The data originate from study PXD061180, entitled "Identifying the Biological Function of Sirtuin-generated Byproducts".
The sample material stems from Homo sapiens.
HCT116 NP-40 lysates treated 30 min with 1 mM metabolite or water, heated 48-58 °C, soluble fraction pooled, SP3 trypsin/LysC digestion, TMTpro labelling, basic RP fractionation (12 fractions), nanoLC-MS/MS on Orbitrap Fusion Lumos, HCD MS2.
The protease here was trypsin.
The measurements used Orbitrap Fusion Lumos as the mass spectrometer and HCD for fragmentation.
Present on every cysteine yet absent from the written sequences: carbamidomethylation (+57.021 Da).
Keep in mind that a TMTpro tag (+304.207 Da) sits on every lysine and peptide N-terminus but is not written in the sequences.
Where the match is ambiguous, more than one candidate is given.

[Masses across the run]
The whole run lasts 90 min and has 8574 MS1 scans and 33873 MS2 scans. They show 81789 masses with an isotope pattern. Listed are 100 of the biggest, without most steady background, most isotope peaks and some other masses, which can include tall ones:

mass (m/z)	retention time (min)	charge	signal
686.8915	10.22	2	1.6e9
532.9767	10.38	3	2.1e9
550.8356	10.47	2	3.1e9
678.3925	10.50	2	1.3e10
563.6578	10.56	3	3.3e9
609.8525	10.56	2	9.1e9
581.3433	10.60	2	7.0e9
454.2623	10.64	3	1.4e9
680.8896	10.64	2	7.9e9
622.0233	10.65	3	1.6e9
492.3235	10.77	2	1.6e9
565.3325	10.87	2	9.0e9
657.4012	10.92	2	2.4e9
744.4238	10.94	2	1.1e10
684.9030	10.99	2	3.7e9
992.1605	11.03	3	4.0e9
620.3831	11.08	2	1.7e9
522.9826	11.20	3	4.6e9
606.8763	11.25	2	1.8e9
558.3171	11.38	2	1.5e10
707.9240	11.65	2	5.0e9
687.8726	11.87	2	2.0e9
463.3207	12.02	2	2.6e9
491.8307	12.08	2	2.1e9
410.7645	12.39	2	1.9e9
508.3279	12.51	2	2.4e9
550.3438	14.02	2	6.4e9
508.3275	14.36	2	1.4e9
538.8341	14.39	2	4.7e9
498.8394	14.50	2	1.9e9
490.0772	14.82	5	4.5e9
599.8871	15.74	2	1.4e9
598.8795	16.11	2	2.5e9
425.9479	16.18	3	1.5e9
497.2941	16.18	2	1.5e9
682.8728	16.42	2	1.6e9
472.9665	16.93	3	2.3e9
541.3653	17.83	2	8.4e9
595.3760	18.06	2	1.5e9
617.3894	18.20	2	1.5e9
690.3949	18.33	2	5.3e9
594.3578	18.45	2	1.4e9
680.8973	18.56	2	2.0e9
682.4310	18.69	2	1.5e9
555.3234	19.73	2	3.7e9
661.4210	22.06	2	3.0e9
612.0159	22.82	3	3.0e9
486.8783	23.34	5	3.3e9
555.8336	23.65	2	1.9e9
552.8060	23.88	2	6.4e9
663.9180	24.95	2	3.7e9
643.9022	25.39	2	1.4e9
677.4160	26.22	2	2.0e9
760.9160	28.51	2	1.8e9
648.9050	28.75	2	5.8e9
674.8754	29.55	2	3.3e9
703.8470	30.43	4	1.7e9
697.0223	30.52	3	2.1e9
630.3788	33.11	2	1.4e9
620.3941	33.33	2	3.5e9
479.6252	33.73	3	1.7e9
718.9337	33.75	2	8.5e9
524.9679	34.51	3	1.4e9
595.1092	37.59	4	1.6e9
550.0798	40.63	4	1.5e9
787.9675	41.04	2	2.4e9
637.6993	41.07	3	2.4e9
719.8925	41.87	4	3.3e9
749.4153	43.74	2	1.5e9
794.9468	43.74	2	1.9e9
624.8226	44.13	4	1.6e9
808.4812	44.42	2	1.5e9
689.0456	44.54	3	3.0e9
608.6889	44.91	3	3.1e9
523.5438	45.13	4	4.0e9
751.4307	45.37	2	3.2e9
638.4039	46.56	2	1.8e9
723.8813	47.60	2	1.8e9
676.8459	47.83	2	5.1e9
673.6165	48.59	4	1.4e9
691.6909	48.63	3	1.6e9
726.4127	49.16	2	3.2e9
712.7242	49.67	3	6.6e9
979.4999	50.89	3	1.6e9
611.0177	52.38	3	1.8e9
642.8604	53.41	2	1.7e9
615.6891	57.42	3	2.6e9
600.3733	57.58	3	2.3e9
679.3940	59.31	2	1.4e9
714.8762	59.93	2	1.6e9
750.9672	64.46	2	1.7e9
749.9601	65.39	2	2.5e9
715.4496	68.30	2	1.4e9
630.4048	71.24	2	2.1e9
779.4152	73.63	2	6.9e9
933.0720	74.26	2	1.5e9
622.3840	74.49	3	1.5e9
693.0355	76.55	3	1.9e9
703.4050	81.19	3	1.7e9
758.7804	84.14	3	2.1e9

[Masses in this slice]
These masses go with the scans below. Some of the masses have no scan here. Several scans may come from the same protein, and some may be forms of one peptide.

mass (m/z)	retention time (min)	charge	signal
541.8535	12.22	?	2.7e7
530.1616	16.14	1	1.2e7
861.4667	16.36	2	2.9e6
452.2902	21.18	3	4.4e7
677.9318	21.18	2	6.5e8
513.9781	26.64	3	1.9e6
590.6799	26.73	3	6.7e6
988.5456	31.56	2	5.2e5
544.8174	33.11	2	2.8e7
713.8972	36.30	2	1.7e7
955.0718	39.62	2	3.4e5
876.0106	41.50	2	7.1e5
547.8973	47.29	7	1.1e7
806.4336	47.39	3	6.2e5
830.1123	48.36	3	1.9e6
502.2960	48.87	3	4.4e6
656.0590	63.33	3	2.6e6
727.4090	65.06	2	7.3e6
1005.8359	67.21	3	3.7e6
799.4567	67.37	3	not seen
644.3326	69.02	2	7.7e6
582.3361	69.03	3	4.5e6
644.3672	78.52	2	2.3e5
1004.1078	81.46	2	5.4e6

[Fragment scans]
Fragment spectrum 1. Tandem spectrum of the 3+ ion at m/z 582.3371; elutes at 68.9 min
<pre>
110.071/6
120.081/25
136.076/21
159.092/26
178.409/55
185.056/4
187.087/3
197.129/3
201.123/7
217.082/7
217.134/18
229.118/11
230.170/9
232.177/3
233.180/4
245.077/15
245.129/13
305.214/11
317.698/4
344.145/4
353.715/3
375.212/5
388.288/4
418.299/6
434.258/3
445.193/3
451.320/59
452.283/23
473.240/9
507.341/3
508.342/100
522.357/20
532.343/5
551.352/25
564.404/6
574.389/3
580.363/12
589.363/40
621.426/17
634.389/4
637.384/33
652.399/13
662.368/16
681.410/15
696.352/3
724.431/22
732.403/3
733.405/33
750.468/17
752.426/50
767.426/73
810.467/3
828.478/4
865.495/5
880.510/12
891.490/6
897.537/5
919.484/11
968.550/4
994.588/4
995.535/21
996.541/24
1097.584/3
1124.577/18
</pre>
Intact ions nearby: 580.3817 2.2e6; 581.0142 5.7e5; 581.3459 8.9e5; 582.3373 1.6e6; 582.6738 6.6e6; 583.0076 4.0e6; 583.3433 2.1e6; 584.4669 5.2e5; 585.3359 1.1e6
Identified fragments: 508.342 -> y2; 767.426 -> b4; 451.320 -> y1; 551.352 -> b2; 120.081 -> Imm-F; 996.541 -> b6 iso1; 452.283 -> b1; 995.535 -> b6; 1124.577 -> b7; 621.426 -> y3; 750.468 -> y4; 245.077 -> int. DE; 652.399 -> b3; 880.510 -> b5; 305.214 -> tag ion; 229.118 -> int. DI; 217.082 -> int. TD; 201.123 -> int. VT; 865.495 -> y5; 634.389 -> b3-H2O; 344.145 -> int. DID; 445.193 -> int. TDID
First choice: FVTDIDELGK
Posterior probability: 0.99
Also possible: none
Source protein: Cyclin-dependent kinase 6 (CDK6, Q00534)

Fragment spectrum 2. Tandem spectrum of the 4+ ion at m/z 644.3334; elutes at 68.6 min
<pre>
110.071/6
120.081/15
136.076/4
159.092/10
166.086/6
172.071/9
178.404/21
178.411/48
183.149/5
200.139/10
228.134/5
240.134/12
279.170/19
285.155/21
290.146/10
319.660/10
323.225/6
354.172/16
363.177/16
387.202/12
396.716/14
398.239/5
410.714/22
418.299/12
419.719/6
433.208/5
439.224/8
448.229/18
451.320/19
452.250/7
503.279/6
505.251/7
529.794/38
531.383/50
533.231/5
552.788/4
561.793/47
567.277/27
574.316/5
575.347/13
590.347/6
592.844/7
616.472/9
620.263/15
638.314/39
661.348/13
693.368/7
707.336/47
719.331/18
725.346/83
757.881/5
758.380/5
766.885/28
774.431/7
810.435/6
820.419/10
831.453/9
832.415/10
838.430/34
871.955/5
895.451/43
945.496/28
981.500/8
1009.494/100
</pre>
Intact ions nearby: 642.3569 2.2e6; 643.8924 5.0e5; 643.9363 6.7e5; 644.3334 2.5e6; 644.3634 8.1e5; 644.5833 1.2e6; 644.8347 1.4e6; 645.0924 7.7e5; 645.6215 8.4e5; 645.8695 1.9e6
Identified fragments: 766.885 -> b11 2+; 945.496 -> y9; 719.331 -> y7; 120.081 -> Imm-F; 620.263 -> y6; 575.347 -> b3; 832.415 -> y8; 159.092 -> Imm-W; 290.146 -> y2; 693.368 -> b10 2+; 110.071 -> Imm-H; 758.380 -> b11-H2O 2+ iso1; 757.881 -> b11-H2O 2+; 533.231 -> y5; 871.955 -> b13 2+
First choice: GVNWAAFHPTM(ox)PLIVSGADDR
Posterior probability: 0.90
Also possible: none
Source protein: Coatomer subunit alpha (COPA, P53621)

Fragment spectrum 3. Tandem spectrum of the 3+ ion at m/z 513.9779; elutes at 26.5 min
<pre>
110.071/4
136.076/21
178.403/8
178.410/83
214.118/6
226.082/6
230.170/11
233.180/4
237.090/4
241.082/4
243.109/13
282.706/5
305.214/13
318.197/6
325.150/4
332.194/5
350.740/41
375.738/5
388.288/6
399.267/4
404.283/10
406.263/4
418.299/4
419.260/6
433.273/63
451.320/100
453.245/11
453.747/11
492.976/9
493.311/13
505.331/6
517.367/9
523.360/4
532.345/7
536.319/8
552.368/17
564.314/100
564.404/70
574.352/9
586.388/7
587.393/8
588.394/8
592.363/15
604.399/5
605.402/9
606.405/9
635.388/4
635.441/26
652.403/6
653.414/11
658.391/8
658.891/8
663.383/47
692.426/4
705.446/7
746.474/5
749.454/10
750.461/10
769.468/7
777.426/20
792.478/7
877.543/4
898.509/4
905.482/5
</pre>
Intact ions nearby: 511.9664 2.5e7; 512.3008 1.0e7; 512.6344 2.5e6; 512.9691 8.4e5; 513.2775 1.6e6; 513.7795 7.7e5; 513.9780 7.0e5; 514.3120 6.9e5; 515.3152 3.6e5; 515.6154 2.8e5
Identified fragments: 451.320 -> y1; 564.404 -> y2; 433.273 -> b1; 635.441 -> y3; 777.426 -> b4; 305.214 -> tag ion; 332.194 -> y6 3+; 282.706 -> y2 2+; 905.482 -> b5; 746.474 -> y4-NH3
First choice: QLCAQALK
Posterior probability: 0.95
Also possible: none
Source protein: Mitochondrial enolase superfamily member 1 (ENOSF1, Q7L5Y1)

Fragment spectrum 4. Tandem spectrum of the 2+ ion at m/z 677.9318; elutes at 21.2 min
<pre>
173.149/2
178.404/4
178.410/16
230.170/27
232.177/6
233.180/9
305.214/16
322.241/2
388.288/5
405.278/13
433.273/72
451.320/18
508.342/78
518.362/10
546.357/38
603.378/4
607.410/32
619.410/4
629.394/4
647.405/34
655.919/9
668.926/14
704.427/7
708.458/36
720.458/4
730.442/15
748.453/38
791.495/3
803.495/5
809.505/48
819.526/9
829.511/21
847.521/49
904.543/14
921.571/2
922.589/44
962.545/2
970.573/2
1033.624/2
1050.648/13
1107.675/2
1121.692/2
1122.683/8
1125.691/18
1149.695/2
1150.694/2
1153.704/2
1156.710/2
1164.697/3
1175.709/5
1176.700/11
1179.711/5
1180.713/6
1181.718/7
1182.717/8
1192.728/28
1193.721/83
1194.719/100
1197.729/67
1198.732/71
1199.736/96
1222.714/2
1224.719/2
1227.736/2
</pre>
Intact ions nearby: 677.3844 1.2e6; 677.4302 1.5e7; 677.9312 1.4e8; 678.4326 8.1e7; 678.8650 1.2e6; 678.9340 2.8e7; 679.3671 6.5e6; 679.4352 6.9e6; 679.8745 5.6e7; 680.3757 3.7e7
Identified fragments: 508.342 -> y2; 433.273 -> b1; 847.521 -> b5; 809.505 -> y5; 922.589 -> y6; 748.453 -> b4; 546.357 -> b2; 708.458 -> y4; 647.405 -> b3; 607.410 -> y3; 829.511 -> b5-H2O; 451.320 -> y1; 305.214 -> tag ion; 730.442 -> b4-H2O; 904.543 -> b6; 668.926 -> precursor-H2O 2+; 405.278 -> a1; 518.362 -> a2; 819.526 -> a5; 720.458 -> a4; 629.394 -> b3-H2O; 619.410 -> a3; 791.495 -> y5-H2O
First choice: QLTTVGK
Posterior probability: 0.99
Also possible: none
Source protein: Coatomer subunit alpha (COPA, P53621) (or a close relative)

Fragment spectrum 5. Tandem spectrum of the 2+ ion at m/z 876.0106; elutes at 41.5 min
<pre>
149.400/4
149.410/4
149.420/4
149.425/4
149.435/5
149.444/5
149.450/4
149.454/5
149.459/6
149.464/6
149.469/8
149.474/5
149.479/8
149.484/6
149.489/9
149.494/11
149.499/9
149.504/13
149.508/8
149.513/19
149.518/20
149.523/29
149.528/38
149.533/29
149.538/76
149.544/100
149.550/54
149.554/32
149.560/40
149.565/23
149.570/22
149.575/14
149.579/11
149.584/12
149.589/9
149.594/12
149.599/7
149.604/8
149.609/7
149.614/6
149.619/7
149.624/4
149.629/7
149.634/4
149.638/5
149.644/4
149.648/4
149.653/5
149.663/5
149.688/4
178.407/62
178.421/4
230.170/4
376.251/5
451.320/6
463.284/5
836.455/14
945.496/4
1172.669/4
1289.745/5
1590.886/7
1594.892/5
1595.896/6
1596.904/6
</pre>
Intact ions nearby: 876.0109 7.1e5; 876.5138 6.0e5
Identified fragments: 451.320 -> y1; 376.251 -> b1; 463.284 -> b2; 945.496 -> b7
First choice: ASPQAADLLEK
Posterior probability: 0.90
Also possible: none
Source protein: Mitogen-activated protein kinase 13 (MAPK13, O15264)

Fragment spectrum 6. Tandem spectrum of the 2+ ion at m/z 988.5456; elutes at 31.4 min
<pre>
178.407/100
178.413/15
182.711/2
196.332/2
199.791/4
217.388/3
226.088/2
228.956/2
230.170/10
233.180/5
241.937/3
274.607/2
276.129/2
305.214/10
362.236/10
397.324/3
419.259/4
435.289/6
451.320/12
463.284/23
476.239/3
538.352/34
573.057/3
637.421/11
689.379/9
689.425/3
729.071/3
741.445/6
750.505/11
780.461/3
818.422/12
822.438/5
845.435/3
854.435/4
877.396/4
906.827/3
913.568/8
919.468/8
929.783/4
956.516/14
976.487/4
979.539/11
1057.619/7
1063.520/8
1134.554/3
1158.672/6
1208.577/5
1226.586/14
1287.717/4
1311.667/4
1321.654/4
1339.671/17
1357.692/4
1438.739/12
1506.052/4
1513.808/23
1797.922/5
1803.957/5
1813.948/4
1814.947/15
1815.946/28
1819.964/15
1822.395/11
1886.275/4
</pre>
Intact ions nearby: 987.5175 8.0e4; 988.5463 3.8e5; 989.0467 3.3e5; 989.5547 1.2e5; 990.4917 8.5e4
Identified fragments: 538.352 -> y2; 463.284 -> b2; 1513.808 -> y11; 1339.671 -> b10; 1226.586 -> b9; 1438.739 -> b11; 451.320 -> y1; 818.422 -> b5; 979.539 -> precursor-H2O 2+; 750.505 -> y4; 637.421 -> y3; 305.214 -> tag ion; 362.236 -> b1; 689.379 -> b4; 919.468 -> b6; 1063.520 -> b8; 913.568 -> y5; 1057.619 -> y7; 435.289 -> a2; 1158.672 -> y8; 1208.577 -> b9-H2O; 1287.717 -> y9; 976.487 -> b7; 1321.654 -> b10-H2O
First choice: GTPEETGSYLVSK
Posterior probability: 0.99
Also possible: none
Source protein: Mucosa-associated lymphoid tissue lymphoma translocation protein 1 (MALT1, Q9UDY8)

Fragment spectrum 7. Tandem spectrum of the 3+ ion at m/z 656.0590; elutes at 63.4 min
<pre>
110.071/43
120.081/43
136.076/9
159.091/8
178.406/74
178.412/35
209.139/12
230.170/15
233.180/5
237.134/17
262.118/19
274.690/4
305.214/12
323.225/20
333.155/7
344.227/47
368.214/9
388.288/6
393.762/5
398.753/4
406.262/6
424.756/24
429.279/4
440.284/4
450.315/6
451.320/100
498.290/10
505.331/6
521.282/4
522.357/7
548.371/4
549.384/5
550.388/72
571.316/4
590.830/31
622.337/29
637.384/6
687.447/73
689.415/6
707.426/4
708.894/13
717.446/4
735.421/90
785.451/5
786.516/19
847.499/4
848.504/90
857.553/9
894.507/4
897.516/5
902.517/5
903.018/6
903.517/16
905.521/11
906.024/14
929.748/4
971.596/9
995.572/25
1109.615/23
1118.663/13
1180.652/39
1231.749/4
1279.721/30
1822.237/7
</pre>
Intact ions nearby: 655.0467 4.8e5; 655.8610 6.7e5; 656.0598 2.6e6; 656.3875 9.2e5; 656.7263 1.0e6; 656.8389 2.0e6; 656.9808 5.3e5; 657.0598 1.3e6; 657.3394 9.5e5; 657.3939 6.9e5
Identified fragments: 451.320 -> y1; 735.421 -> b4; 848.504 -> b5; 687.447 -> y3; 550.388 -> y2; 344.227 -> y3 2+; 110.071 -> Imm-H; 120.081 -> Imm-F; 1180.652 -> b8; 1279.721 -> b9; 622.337 -> b3; 995.572 -> b6; 1109.615 -> b7; 786.516 -> y4; 262.118 -> int. FN; 237.134 -> int. VH; 1118.663 -> y7; 708.894 -> b10 2+; 305.214 -> tag ion; 209.139 -> int. VH-CO; 971.596 -> y6; 857.553 -> y5; 333.155 -> int. FNA; 406.262 -> b1; 393.762 -> y4 2+; 707.426 -> a4; 1231.749 -> y8; 429.279 -> y5 2+
First choice: TSELIFNAVHVK
Posterior probability: 0.99
Also possible: none
Source protein: Mucosa-associated lymphoid tissue lymphoma translocation protein 1 (MALT1, Q9UDY8)

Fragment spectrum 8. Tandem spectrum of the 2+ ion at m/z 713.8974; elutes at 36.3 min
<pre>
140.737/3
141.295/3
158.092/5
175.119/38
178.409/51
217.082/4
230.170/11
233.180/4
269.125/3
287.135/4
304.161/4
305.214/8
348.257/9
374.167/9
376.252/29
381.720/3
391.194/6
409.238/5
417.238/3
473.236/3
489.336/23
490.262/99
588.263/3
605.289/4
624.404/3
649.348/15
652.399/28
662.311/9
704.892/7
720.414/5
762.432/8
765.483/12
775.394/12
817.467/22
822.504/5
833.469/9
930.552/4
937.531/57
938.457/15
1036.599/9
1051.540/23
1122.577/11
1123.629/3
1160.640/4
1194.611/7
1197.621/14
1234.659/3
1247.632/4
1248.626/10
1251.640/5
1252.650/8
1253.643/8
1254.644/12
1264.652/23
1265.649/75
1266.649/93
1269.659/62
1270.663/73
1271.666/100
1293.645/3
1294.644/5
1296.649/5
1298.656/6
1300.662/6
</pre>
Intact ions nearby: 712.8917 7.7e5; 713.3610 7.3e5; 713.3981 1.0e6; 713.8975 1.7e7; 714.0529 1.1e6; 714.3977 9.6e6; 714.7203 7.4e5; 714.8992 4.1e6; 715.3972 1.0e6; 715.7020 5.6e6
Identified fragments: 490.262 -> y4; 937.531 -> b6; 175.119 -> y1; 376.252 -> b1; 652.399 -> b3; 489.336 -> b2; 1051.540 -> y9; 938.457 -> y8; 765.483 -> b4; 775.394 -> y7; 348.257 -> a1; 374.167 -> y3-NH3; 662.311 -> y6; 1036.599 -> b7; 305.214 -> tag ion; 704.892 -> precursor-H2O 2+; 391.194 -> y3; 822.504 -> b5; 158.092 -> y1-NH3; 605.289 -> y5; 304.161 -> y2; 287.135 -> y2-NH3; 1123.629 -> b8; 473.236 -> y4-NH3; 624.404 -> a3; 588.263 -> y5-NH3; 1234.659 -> b9-H2O
First choice: ALYLGDVSER
Posterior probability: 0.99
Also possible: none
Source protein: Coatomer subunit alpha (COPA, P53621)

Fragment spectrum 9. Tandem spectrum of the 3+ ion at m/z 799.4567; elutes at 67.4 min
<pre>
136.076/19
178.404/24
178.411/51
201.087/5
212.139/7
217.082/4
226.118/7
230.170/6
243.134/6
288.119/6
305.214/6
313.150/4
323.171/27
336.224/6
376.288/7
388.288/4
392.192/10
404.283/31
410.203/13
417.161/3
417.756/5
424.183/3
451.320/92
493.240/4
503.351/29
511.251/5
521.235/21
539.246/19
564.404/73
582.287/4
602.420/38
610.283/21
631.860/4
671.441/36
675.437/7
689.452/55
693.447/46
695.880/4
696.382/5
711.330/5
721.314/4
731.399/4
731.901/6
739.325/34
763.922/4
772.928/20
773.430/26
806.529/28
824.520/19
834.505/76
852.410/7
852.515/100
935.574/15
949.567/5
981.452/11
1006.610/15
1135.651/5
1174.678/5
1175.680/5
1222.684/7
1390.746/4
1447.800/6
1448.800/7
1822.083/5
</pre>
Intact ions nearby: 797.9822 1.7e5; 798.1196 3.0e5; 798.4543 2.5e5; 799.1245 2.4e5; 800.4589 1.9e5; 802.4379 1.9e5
Identified fragments: 852.515 -> b5; 451.320 -> y1; 834.505 -> b5-H2O; 564.404 -> y2; 689.452 -> b4; 693.447 -> y3; 602.420 -> b3; 671.441 -> b4-H2O; 404.283 -> b1; 503.351 -> b2; 806.529 -> y4; 323.171 -> int. PPQ; 773.430 -> y11 2+ iso1; 610.283 -> int. PPQSEA; 772.928 -> y11 2+; 539.246 -> int. PPQSE; 824.520 -> a5; 136.076 -> Imm-Y; 935.574 -> y5; 1006.610 -> y6; 410.203 -> int. PPQS; 675.437 -> y3-H2O; 1222.684 -> y8; 226.118 -> int. PQ; 376.288 -> a1; 1448.800 -> y10 iso1; 1447.800 -> y10; 243.134 -> int. EL; 288.119 -> int. SEA; 305.214 -> tag ion; 949.567 -> b6; 201.087 -> int. EA; 1175.680 -> b8 iso1; 1135.651 -> y7; 1174.678 -> b8; 217.082 -> int. SE; 313.150 -> int. PQS; 763.922 -> y11-H2O 2+; 1390.746 -> b10; 417.161 -> int. SEAE
First choice: VVVSYPPQSEAELELK
Posterior probability: 0.90
Also possible: VVVSYPPQSEAEIELK - 0.10
The sequence fits with Ile and with Leu.
Source protein: E3 ubiquitin-protein ligase SH3RF1 (SH3RF1, Q7Z6J0) (or a close relative)

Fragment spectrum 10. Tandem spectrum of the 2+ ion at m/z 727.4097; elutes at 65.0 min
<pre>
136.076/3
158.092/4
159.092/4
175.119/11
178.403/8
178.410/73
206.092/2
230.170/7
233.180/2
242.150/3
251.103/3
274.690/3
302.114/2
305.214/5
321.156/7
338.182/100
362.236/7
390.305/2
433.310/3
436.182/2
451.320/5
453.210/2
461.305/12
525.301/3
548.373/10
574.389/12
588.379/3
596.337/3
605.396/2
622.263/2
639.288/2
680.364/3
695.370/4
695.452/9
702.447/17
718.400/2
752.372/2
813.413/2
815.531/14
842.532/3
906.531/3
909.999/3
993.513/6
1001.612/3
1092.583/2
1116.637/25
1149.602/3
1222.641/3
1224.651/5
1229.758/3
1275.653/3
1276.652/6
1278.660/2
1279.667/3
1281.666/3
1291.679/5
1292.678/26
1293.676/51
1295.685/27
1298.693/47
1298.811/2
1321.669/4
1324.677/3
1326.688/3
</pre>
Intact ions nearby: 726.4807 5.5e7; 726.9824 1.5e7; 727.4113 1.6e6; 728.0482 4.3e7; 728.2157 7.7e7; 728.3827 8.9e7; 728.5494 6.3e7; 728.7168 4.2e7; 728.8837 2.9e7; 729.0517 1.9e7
Identified fragments: 338.182 -> y2; 1116.637 -> b7; 702.447 -> b4; 815.531 -> b5; 461.305 -> b2; 574.389 -> b3; 175.119 -> y1; 362.236 -> b1; 321.156 -> y2-NH3; 993.513 -> y7; 305.214 -> tag ion; 159.092 -> Imm-W; 158.092 -> y1-NH3; 136.076 -> Imm-Y; 433.310 -> a2; 1001.612 -> b6; 242.150 -> int. IQ; 752.372 -> y5; 302.114 -> int. WD; 1092.583 -> y8; 436.182 -> y3-NH3; 718.400 -> precursor-H2O 2+; 453.210 -> y3; 639.288 -> y4; 622.263 -> y4-NH3
First choice: GVIQLWDYR
Posterior probability: 0.99
Also possible: none
Source protein: Coatomer subunit alpha (COPA, P53621)

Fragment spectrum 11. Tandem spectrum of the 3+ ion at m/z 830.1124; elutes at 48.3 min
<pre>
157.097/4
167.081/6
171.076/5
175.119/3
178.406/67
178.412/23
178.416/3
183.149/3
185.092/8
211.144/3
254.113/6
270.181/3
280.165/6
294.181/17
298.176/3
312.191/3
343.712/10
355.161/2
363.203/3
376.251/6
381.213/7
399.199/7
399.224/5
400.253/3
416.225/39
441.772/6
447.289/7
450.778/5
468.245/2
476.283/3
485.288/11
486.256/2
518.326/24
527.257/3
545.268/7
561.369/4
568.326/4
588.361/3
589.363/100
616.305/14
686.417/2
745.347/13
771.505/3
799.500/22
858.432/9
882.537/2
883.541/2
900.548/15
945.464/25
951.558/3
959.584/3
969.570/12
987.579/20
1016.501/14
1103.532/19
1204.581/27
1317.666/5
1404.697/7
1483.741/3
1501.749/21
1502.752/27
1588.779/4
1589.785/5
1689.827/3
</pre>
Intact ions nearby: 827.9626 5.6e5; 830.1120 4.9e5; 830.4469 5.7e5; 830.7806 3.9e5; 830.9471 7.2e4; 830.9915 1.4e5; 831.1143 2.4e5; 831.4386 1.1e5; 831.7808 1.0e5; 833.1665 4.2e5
Identified fragments: 589.363 -> b4; 416.225 -> y4; 1204.581 -> y12; 1502.752 -> y15 iso1; 945.464 -> y9; 518.326 -> b3; 799.500 -> b6; 1501.749 -> y15; 987.579 -> b8; 1103.532 -> y11; 294.181 -> int. PLT-H2O; 900.548 -> b7; 616.305 -> y6; 1016.501 -> y10; 745.347 -> y7; 969.570 -> b8-H2O; 858.432 -> y8; 185.092 -> int. SP; 545.268 -> y5; 447.289 -> b2; 1404.697 -> y14; 399.199 -> y4-NH3; 376.251 -> b1; 167.081 -> int. SP-H2O; 280.165 -> int. PSI-H2O; 399.224 -> int. PLTS; 1589.785 -> y16 iso1; 1317.666 -> y13; 1588.779 -> y16; 561.369 -> a4; 157.097 -> int. SP-CO; 175.119 -> y1; 183.149 -> int. PL-CO; 312.191 -> int. PLT; 771.505 -> a6; 298.176 -> int. PSI; 211.144 -> int. PL; 1689.827 -> y17; 959.584 -> a8; 527.257 -> y5-H2O; 1483.741 -> y15-H2O; 883.541 -> b7-H2O iso1; 882.537 -> b7-H2O; 686.417 -> b5; 486.256 -> int. PSITS
First choice: AAAAPLTSPSITSASLEAEPSGR
Posterior probability: 0.99
Also possible: none
Source protein: E3 ubiquitin-protein ligase SH3RF1 (SH3RF1, Q7Z6J0)

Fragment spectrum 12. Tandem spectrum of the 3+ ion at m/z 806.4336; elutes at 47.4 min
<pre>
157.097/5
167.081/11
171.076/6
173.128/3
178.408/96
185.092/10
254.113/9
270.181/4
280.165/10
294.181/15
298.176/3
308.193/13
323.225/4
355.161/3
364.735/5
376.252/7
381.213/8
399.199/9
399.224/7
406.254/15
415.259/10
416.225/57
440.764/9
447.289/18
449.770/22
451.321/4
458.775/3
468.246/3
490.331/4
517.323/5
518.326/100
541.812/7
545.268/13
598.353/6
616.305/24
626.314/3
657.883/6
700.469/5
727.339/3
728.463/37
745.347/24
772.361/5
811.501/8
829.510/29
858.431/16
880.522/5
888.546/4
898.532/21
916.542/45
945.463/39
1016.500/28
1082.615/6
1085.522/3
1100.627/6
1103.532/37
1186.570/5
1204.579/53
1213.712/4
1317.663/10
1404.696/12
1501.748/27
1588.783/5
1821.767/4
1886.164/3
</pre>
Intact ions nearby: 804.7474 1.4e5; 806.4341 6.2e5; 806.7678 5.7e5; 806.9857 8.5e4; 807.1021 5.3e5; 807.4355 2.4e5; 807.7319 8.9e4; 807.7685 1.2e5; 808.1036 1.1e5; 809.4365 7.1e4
Compared with scan 11, this peptide measures about 71.04 Da lighter. The peaks in common include scan 11's y9, y10, y11, y12, y13, y14, y15 and y16. Shifted by that mass: scan 11's b6 to 728.463 (b5 here), b7 to 829.510 (b6 here), b8 to 916.542 (b7 here).
Identified fragments: 518.326 -> b3; 416.225 -> y4; 1204.579 -> y12; 916.542 -> b7; 945.463 -> y9; 728.463 -> b5; 1103.532 -> y11; 829.510 -> b6; 1016.500 -> y10; 1501.748 -> y15; 616.305 -> y6; 745.347 -> y7; 898.532 -> b7-H2O; 447.289 -> b2; 858.431 -> y8; 545.268 -> y5; 1404.696 -> y14; 167.081 -> int. SP-H2O; 185.092 -> int. SP; 280.165 -> int. PSI-H2O; 1317.663 -> y13; 399.199 -> y4-NH3; 811.501 -> b6-H2O; 399.224 -> int. PLTS; 376.252 -> b1; 1100.627 -> b9; 1082.615 -> b9-H2O; 700.469 -> a5; 1588.783 -> y16; 157.097 -> int. SP-CO; 1186.570 -> y12-H2O; 888.546 -> a7; 490.331 -> a3; 1213.712 -> b10; 298.176 -> int. PSI; 1085.522 -> y11-H2O; 727.339 -> y7-H2O
First choice: AAAPLTSPSITSASLEAEPSGR
Posterior probability: 0.99
Also possible: none
Source protein: E3 ubiquitin-protein ligase SH3RF1 (SH3RF1, Q7Z6J0)

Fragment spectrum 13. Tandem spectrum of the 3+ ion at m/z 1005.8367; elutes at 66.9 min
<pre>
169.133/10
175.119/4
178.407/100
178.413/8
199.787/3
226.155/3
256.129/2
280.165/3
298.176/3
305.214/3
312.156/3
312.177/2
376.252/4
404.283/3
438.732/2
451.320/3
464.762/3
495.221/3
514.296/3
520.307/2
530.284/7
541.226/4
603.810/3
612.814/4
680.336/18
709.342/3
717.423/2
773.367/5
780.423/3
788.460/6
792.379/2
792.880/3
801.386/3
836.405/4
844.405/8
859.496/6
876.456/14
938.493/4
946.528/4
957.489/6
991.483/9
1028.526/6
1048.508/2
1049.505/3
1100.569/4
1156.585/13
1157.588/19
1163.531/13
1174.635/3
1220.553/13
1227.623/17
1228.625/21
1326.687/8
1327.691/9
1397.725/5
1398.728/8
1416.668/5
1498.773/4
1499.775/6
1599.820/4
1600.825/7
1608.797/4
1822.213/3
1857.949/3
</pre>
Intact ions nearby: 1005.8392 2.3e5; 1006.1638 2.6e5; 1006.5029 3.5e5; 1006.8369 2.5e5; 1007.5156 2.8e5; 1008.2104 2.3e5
Identified fragments: 1228.625 -> y12 iso1; 1157.588 -> y11 iso1; 680.336 -> b4; 1227.623 -> y12; 876.456 -> b6; 1156.585 -> y11; 1163.531 -> b9; 1220.553 -> b10; 991.483 -> b7; 1327.691 -> y13 iso1; 844.405 -> y7; 1326.687 -> y13; 1398.728 -> y14 iso1; 1600.825 -> y16 iso1; 530.284 -> y4; 1499.775 -> y15 iso1; 957.489 -> y8; 1028.526 -> y9; 1397.725 -> y14; 1416.668 -> b12; 773.367 -> y6; 1498.773 -> y15; 175.119 -> y1; 1599.820 -> y16; 376.252 -> b1; 541.226 -> int. PVDGDG; 305.214 -> tag ion; 312.156 -> int. PVD; 280.165 -> int. PVT-H2O; 298.176 -> int. PVT; 312.177 -> y2; 1048.508 -> b8; 520.307 -> b3
First choice: AGSCPVDGDGPVTTAVAGAALAQDAFHR
Posterior probability: 0.99
Also possible: none
Source protein: E3 ubiquitin-protein ligase SH3RF1 (SH3RF1, Q7Z6J0)

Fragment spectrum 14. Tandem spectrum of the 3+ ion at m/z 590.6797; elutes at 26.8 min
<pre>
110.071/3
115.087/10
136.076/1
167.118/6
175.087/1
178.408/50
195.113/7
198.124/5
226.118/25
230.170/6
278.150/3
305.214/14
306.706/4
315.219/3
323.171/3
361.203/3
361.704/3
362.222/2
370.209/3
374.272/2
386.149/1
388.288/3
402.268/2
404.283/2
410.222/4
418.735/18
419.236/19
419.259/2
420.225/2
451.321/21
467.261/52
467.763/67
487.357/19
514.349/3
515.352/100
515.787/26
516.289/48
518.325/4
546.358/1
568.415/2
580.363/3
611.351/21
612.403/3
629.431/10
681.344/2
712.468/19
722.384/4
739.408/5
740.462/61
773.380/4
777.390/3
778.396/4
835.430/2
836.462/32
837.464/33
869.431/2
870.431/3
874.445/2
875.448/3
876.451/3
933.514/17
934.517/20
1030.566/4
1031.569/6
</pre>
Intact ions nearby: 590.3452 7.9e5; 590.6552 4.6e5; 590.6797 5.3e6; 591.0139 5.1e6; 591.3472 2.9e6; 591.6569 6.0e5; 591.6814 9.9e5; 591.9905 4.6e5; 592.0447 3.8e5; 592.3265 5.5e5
Identified fragments: 515.352 -> b2; 740.462 -> b4; 467.261 -> y5 2+; 837.464 -> y4 iso1; 836.462 -> y4; 515.787 -> y6 2+; 226.118 -> int. PQ; 611.351 -> y2; 451.321 -> y1; 934.517 -> y5 iso1; 712.468 -> a4; 487.357 -> a2; 419.236 -> y4 2+ iso1; 418.735 -> y4 2+; 933.514 -> y5; 305.214 -> tag ion; 195.113 -> int. PP; 167.118 -> int. PP-CO; 739.408 -> y3; 198.124 -> int. PQ-CO; 722.384 -> y3-NH3; 1030.566 -> y6; 410.222 -> y4-NH3 2+; 323.171 -> int. PQP; 370.209 -> y3 2+; 612.403 -> b3; 374.272 -> a1; 420.225 -> int. PQPP; 402.268 -> b1; 386.149 -> int. PQC
First choice: PLPQPPPQCK
Posterior probability: 0.99
Also possible: none
Source protein: E3 ubiquitin-protein ligase SH3RF1 (SH3RF1, Q7Z6J0)

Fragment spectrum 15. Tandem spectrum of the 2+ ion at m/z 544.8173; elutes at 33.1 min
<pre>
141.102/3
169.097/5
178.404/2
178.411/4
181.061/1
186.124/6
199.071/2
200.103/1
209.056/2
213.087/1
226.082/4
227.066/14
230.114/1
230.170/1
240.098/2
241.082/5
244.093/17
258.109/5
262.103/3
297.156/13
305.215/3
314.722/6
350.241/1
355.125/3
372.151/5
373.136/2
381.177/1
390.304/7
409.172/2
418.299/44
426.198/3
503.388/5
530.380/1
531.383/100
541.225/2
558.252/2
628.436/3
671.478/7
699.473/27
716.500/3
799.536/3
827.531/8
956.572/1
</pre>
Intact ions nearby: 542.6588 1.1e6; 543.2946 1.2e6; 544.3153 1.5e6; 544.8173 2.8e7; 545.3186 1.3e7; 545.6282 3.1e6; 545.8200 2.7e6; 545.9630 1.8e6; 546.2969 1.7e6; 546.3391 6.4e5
Identified fragments: 531.383 -> b2; 418.299 -> b1; 699.473 -> b4; 244.093 -> y2-H2O; 297.156 -> int. PAQ; 827.531 -> b5; 390.304 -> a1; 671.478 -> a4; 503.388 -> a2; 169.097 -> int. PA; 258.109 -> int. QE; 372.151 -> y3-H2O; 426.198 -> int. PAQE; 305.215 -> tag ion; 141.102 -> int. PA-CO; 628.436 -> b3; 799.536 -> a5; 262.103 -> y2; 558.252 -> y5; 541.225 -> y5-NH3; 240.098 -> int. QE-H2O; 373.136 -> y3-NH3; 230.114 -> int. QE-CO; 956.572 -> b6; 200.103 -> int. AQ
First choice: LLPAQEN
Posterior probability: 0.99
Also possible: none
Source protein: Mitochondrial enolase superfamily member 1 (ENOSF1, Q7L5Y1)

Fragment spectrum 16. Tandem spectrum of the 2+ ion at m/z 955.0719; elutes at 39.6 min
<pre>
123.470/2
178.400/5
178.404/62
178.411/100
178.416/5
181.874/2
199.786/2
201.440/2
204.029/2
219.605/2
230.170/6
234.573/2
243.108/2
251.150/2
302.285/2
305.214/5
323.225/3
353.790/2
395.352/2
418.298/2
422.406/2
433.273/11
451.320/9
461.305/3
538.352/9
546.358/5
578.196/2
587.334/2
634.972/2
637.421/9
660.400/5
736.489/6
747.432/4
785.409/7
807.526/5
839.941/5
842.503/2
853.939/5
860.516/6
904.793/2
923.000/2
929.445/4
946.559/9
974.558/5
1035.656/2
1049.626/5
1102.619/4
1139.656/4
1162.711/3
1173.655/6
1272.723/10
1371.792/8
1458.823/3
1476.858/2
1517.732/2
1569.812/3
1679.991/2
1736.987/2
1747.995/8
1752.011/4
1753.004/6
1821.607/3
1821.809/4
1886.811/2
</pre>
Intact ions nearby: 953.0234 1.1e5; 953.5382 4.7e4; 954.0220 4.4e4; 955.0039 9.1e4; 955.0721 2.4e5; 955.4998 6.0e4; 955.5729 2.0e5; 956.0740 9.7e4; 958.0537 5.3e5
Identified fragments: 433.273 -> b1; 1272.723 -> b9; 637.421 -> y3; 946.559 -> precursor-NH3 2+; 451.320 -> y1; 538.352 -> y2; 1371.792 -> b10; 860.516 -> b5; 736.489 -> y4; 1173.655 -> b8; 546.358 -> b2; 974.558 -> b6; 807.526 -> y5; 660.400 -> b3; 1049.626 -> y7; 305.214 -> tag ion; 1102.619 -> b7; 747.432 -> b4; 1162.711 -> y8; 1458.823 -> b11; 1476.858 -> y11; 842.503 -> b5-H2O
First choice: QLNSLNQAVVSK
Posterior probability: 0.99
Also possible: none
Source protein: COP9 signalosome complex subunit 2 (COPS2, P61201)

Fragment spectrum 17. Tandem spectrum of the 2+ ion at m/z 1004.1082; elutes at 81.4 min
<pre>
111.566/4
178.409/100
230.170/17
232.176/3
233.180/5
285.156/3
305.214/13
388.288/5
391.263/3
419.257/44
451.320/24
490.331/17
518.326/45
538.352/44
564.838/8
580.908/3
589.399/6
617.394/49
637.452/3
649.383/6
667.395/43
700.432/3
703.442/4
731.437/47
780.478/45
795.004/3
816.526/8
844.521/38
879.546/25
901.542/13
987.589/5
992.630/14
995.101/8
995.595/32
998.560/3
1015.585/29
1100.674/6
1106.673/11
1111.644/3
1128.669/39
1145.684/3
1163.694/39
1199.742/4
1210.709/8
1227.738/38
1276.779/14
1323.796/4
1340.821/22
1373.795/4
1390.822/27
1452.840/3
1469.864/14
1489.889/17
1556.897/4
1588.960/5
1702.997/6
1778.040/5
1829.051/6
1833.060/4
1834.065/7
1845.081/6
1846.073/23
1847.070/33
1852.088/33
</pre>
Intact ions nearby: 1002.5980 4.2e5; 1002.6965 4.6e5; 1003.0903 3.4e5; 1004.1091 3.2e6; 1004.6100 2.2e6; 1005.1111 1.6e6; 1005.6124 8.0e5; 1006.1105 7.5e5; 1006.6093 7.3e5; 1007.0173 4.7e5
Identified fragments: 617.394 -> b3; 731.437 -> b4; 780.478 -> y4; 518.326 -> b2; 538.352 -> y2; 419.257 -> b1; 667.395 -> y3; 1163.694 -> y8; 1128.669 -> b8; 844.521 -> b5; 1227.738 -> b9; 995.595 -> precursor-NH3 2+; 1015.585 -> b7; 1390.822 -> y10; 879.546 -> y5; 451.320 -> y1; 1340.821 -> b10; 1489.889 -> y11; 490.331 -> a2; 1276.779 -> y9; 1469.864 -> b11; 992.630 -> y6; 305.214 -> tag ion; 901.542 -> b6; 1106.673 -> y7; 995.101 -> precursor-H2O 2+; 816.526 -> a5; 1210.709 -> b9-NH3; 589.399 -> a3; 1100.674 -> a8; 649.383 -> y3-H2O; 1588.960 -> y12; 987.589 -> a7; 1556.897 -> b12; 703.442 -> a4; 1373.795 -> y10-NH3; 1323.796 -> b10-NH3; 1199.742 -> a9; 1111.644 -> b8-NH3; 1452.840 -> b11-NH3; 998.560 -> b7-NH3; 285.156 -> int. NLG; 1145.684 -> y8-H2O; 391.263 -> a1
First choice: NVVNLGNLVIESK
Posterior probability: 0.99
Also possible: none
Source protein: E3 ubiquitin-protein ligase TRIM33 (TRIM33, Q9UPN9)

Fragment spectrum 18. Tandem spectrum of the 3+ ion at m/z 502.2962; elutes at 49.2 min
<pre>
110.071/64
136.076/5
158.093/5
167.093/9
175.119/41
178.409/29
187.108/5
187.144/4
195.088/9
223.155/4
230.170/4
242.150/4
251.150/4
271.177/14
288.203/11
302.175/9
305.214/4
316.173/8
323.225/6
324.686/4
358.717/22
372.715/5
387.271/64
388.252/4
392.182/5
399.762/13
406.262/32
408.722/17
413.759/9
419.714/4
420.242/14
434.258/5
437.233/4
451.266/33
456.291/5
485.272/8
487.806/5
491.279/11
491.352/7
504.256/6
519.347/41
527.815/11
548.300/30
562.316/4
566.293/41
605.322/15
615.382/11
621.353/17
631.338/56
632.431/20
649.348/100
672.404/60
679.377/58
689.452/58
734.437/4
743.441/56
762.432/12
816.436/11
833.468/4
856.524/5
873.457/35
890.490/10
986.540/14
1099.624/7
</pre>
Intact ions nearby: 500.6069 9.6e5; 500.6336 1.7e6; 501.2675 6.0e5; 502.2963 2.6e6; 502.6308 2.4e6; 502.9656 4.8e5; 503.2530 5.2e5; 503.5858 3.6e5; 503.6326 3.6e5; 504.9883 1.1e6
Identified fragments: 110.071 -> Imm-H; 679.377 -> y5; 689.452 -> b4; 175.119 -> y1; 519.347 -> b2; 566.293 -> y4; 873.457 -> y7; 451.266 -> y3; 406.262 -> b1; 632.431 -> b3; 408.722 -> y6 2+; 986.540 -> y8; 271.177 -> y2-NH3; 288.203 -> y2; 527.815 -> b7 2+; 816.436 -> y6; 413.759 -> b5 2+; 195.088 -> int. GH; 167.093 -> int. GH-CO; 491.352 -> a2; 1099.624 -> y9; 136.076 -> Imm-Y; 158.093 -> y1-NH3; 392.182 -> int. LDY; 223.155 -> int. HL-CO; 305.214 -> tag ion; 437.233 -> y7 2+; 251.150 -> int. HL
First choice: TLLGHLDYIR
Posterior probability: 0.99
Also possible: none
Source protein: Coatomer subunit alpha (COPA, P53621)

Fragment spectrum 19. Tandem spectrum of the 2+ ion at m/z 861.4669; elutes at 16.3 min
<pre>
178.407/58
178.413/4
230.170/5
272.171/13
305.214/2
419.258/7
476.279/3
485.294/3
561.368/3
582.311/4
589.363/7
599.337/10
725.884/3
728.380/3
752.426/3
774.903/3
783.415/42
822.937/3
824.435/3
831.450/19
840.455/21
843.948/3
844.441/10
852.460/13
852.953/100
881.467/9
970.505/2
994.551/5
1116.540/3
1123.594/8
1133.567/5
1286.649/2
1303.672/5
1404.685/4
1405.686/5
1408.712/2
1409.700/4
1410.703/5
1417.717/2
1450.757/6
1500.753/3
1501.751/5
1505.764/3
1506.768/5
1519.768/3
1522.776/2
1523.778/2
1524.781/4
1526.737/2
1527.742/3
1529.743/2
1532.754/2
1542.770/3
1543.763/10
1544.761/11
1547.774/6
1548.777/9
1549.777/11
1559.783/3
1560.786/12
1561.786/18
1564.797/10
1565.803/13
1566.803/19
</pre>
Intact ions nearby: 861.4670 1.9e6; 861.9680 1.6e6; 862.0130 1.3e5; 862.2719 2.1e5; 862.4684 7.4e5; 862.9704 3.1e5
Identified fragments: 852.953 -> precursor-NH3 2+; 272.171 -> y2; 852.460 -> precursor-H2O 2+; 599.337 -> y5; 881.467 -> b5; 1123.594 -> b7; 419.258 -> b1; 589.363 -> b3; 1450.757 -> b10; 1133.567 -> y9; 1303.672 -> y11; 994.551 -> b6; 582.311 -> y5-NH3; 752.426 -> b4; 561.368 -> a3; 725.884 -> b10 2+; 485.294 -> y4; 476.279 -> b2; 728.380 -> y6; 1116.540 -> y9-NH3; 824.435 -> y7-NH3; 1286.649 -> y11-NH3; 305.214 -> tag ion; 970.505 -> y8
First choice: NGLYEIENGRPR
Posterior probability: 0.99
Also possible: none
Source protein: ADP-ribose pyrophosphatase, mitochondrial (NUDT9, Q9BW91)

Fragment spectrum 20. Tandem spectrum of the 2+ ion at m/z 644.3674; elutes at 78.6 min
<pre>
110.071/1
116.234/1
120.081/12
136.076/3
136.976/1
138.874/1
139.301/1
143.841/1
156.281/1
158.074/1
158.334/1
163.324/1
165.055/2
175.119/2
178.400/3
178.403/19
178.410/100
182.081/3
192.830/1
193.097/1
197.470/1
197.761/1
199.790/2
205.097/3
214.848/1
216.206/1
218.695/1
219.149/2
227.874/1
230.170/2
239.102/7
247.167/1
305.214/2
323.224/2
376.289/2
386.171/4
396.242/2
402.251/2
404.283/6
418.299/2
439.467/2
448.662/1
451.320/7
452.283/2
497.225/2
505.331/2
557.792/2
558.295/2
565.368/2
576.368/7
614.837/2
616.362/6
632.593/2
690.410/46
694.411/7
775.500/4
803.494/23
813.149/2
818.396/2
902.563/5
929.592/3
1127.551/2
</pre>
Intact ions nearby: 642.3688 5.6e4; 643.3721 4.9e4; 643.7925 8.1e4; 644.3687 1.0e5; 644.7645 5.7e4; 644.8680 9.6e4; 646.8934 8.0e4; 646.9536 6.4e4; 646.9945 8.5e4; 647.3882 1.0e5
Identified fragments: 690.410 -> b4; 803.494 -> b5; 120.081 -> Imm-F; 576.368 -> b3; 239.102 -> y2; 404.283 -> b1; 902.563 -> b6; 775.500 -> a5; 386.171 -> y3; 182.081 -> y1; 136.076 -> Imm-Y; 505.331 -> b2; 305.214 -> tag ion; 376.289 -> a1
First choice: VTANIVFGY
Posterior probability: 0.99
Also possible: none
Source protein: Mucosa-associated lymphoid tissue lymphoma translocation protein 1 (MALT1, Q9UDY8)

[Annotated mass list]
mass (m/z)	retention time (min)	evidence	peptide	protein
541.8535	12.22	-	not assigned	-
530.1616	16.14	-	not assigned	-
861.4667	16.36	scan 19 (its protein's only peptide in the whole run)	NGLYEIENGRPR	NUDT9 (rests on one peptide)
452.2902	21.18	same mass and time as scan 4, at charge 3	QLTTVGK	COPA (or a close relative)
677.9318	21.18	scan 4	QLTTVGK	COPA (or a close relative)
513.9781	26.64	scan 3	QLCAQALK	ENOSF1
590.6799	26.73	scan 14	PLPQPPPQCK	SH3RF1
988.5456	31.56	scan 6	GTPEETGSYLVSK	MALT1
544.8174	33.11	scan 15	LLPAQEN	ENOSF1
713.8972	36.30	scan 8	ALYLGDVSER	COPA
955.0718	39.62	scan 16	QLNSLNQAVVSK	COPS2
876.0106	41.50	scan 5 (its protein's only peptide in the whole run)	ASPQAADLLEK	MAPK13 (rests on one peptide)
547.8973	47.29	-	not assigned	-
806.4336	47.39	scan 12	AAAPLTSPSITSASLEAEPSGR	SH3RF1
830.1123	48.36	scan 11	AAAAPLTSPSITSASLEAEPSGR	SH3RF1
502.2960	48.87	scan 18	TLLGHLDYIR	COPA
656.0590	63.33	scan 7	TSELIFNAVHVK	MALT1
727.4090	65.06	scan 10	GVIQLWDYR	COPA
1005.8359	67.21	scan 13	AGSCPVDGDGPVTTAVAGAALAQDAFHR	SH3RF1
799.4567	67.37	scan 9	VVVSYPPQSEAELELK	SH3RF1 (or a close relative)
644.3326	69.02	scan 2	GVNWAAFHPTM(ox)PLIVSGADDR	COPA
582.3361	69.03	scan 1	FVTDIDELGK	CDK6
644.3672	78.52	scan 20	VTANIVFGY	MALT1
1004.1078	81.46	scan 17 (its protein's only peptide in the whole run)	NVVNLGNLVIESK	TRIM33 (rests on one peptide)

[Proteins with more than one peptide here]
- Scans 2, 4, 8, 10 and 18: 5 peptides of Coatomer subunit alpha (COPA, P53621). These scans cover residues 31-39, 88-97, 207-227, 736-745 and 1015-1021 of its 1224 residues. 1 of the peptides could also come from a close relative.
- Scans 3 and 15: 2 peptides of Mitochondrial enolase superfamily member 1 (ENOSF1, Q7L5Y1). These scans cover residues 206-213 and 437-443 of its 443 residues.
- Scans 6, 7 and 20: 3 peptides of Mucosa-associated lymphoid tissue lymphoma translocation protein 1 (MALT1, Q9UDY8). These scans cover residues 172-183, 482-490 and 649-661 of its 824 residues.
- Scans 9, 11, 12, 13 and 14: 5 peptides of E3 ubiquitin-protein ligase SH3RF1 (SH3RF1, Q7Z6J0). These scans cover residues 193-202, 659-681, 770-797 and 836-851 of its 888 residues. 1 of the peptides could also come from a close relative.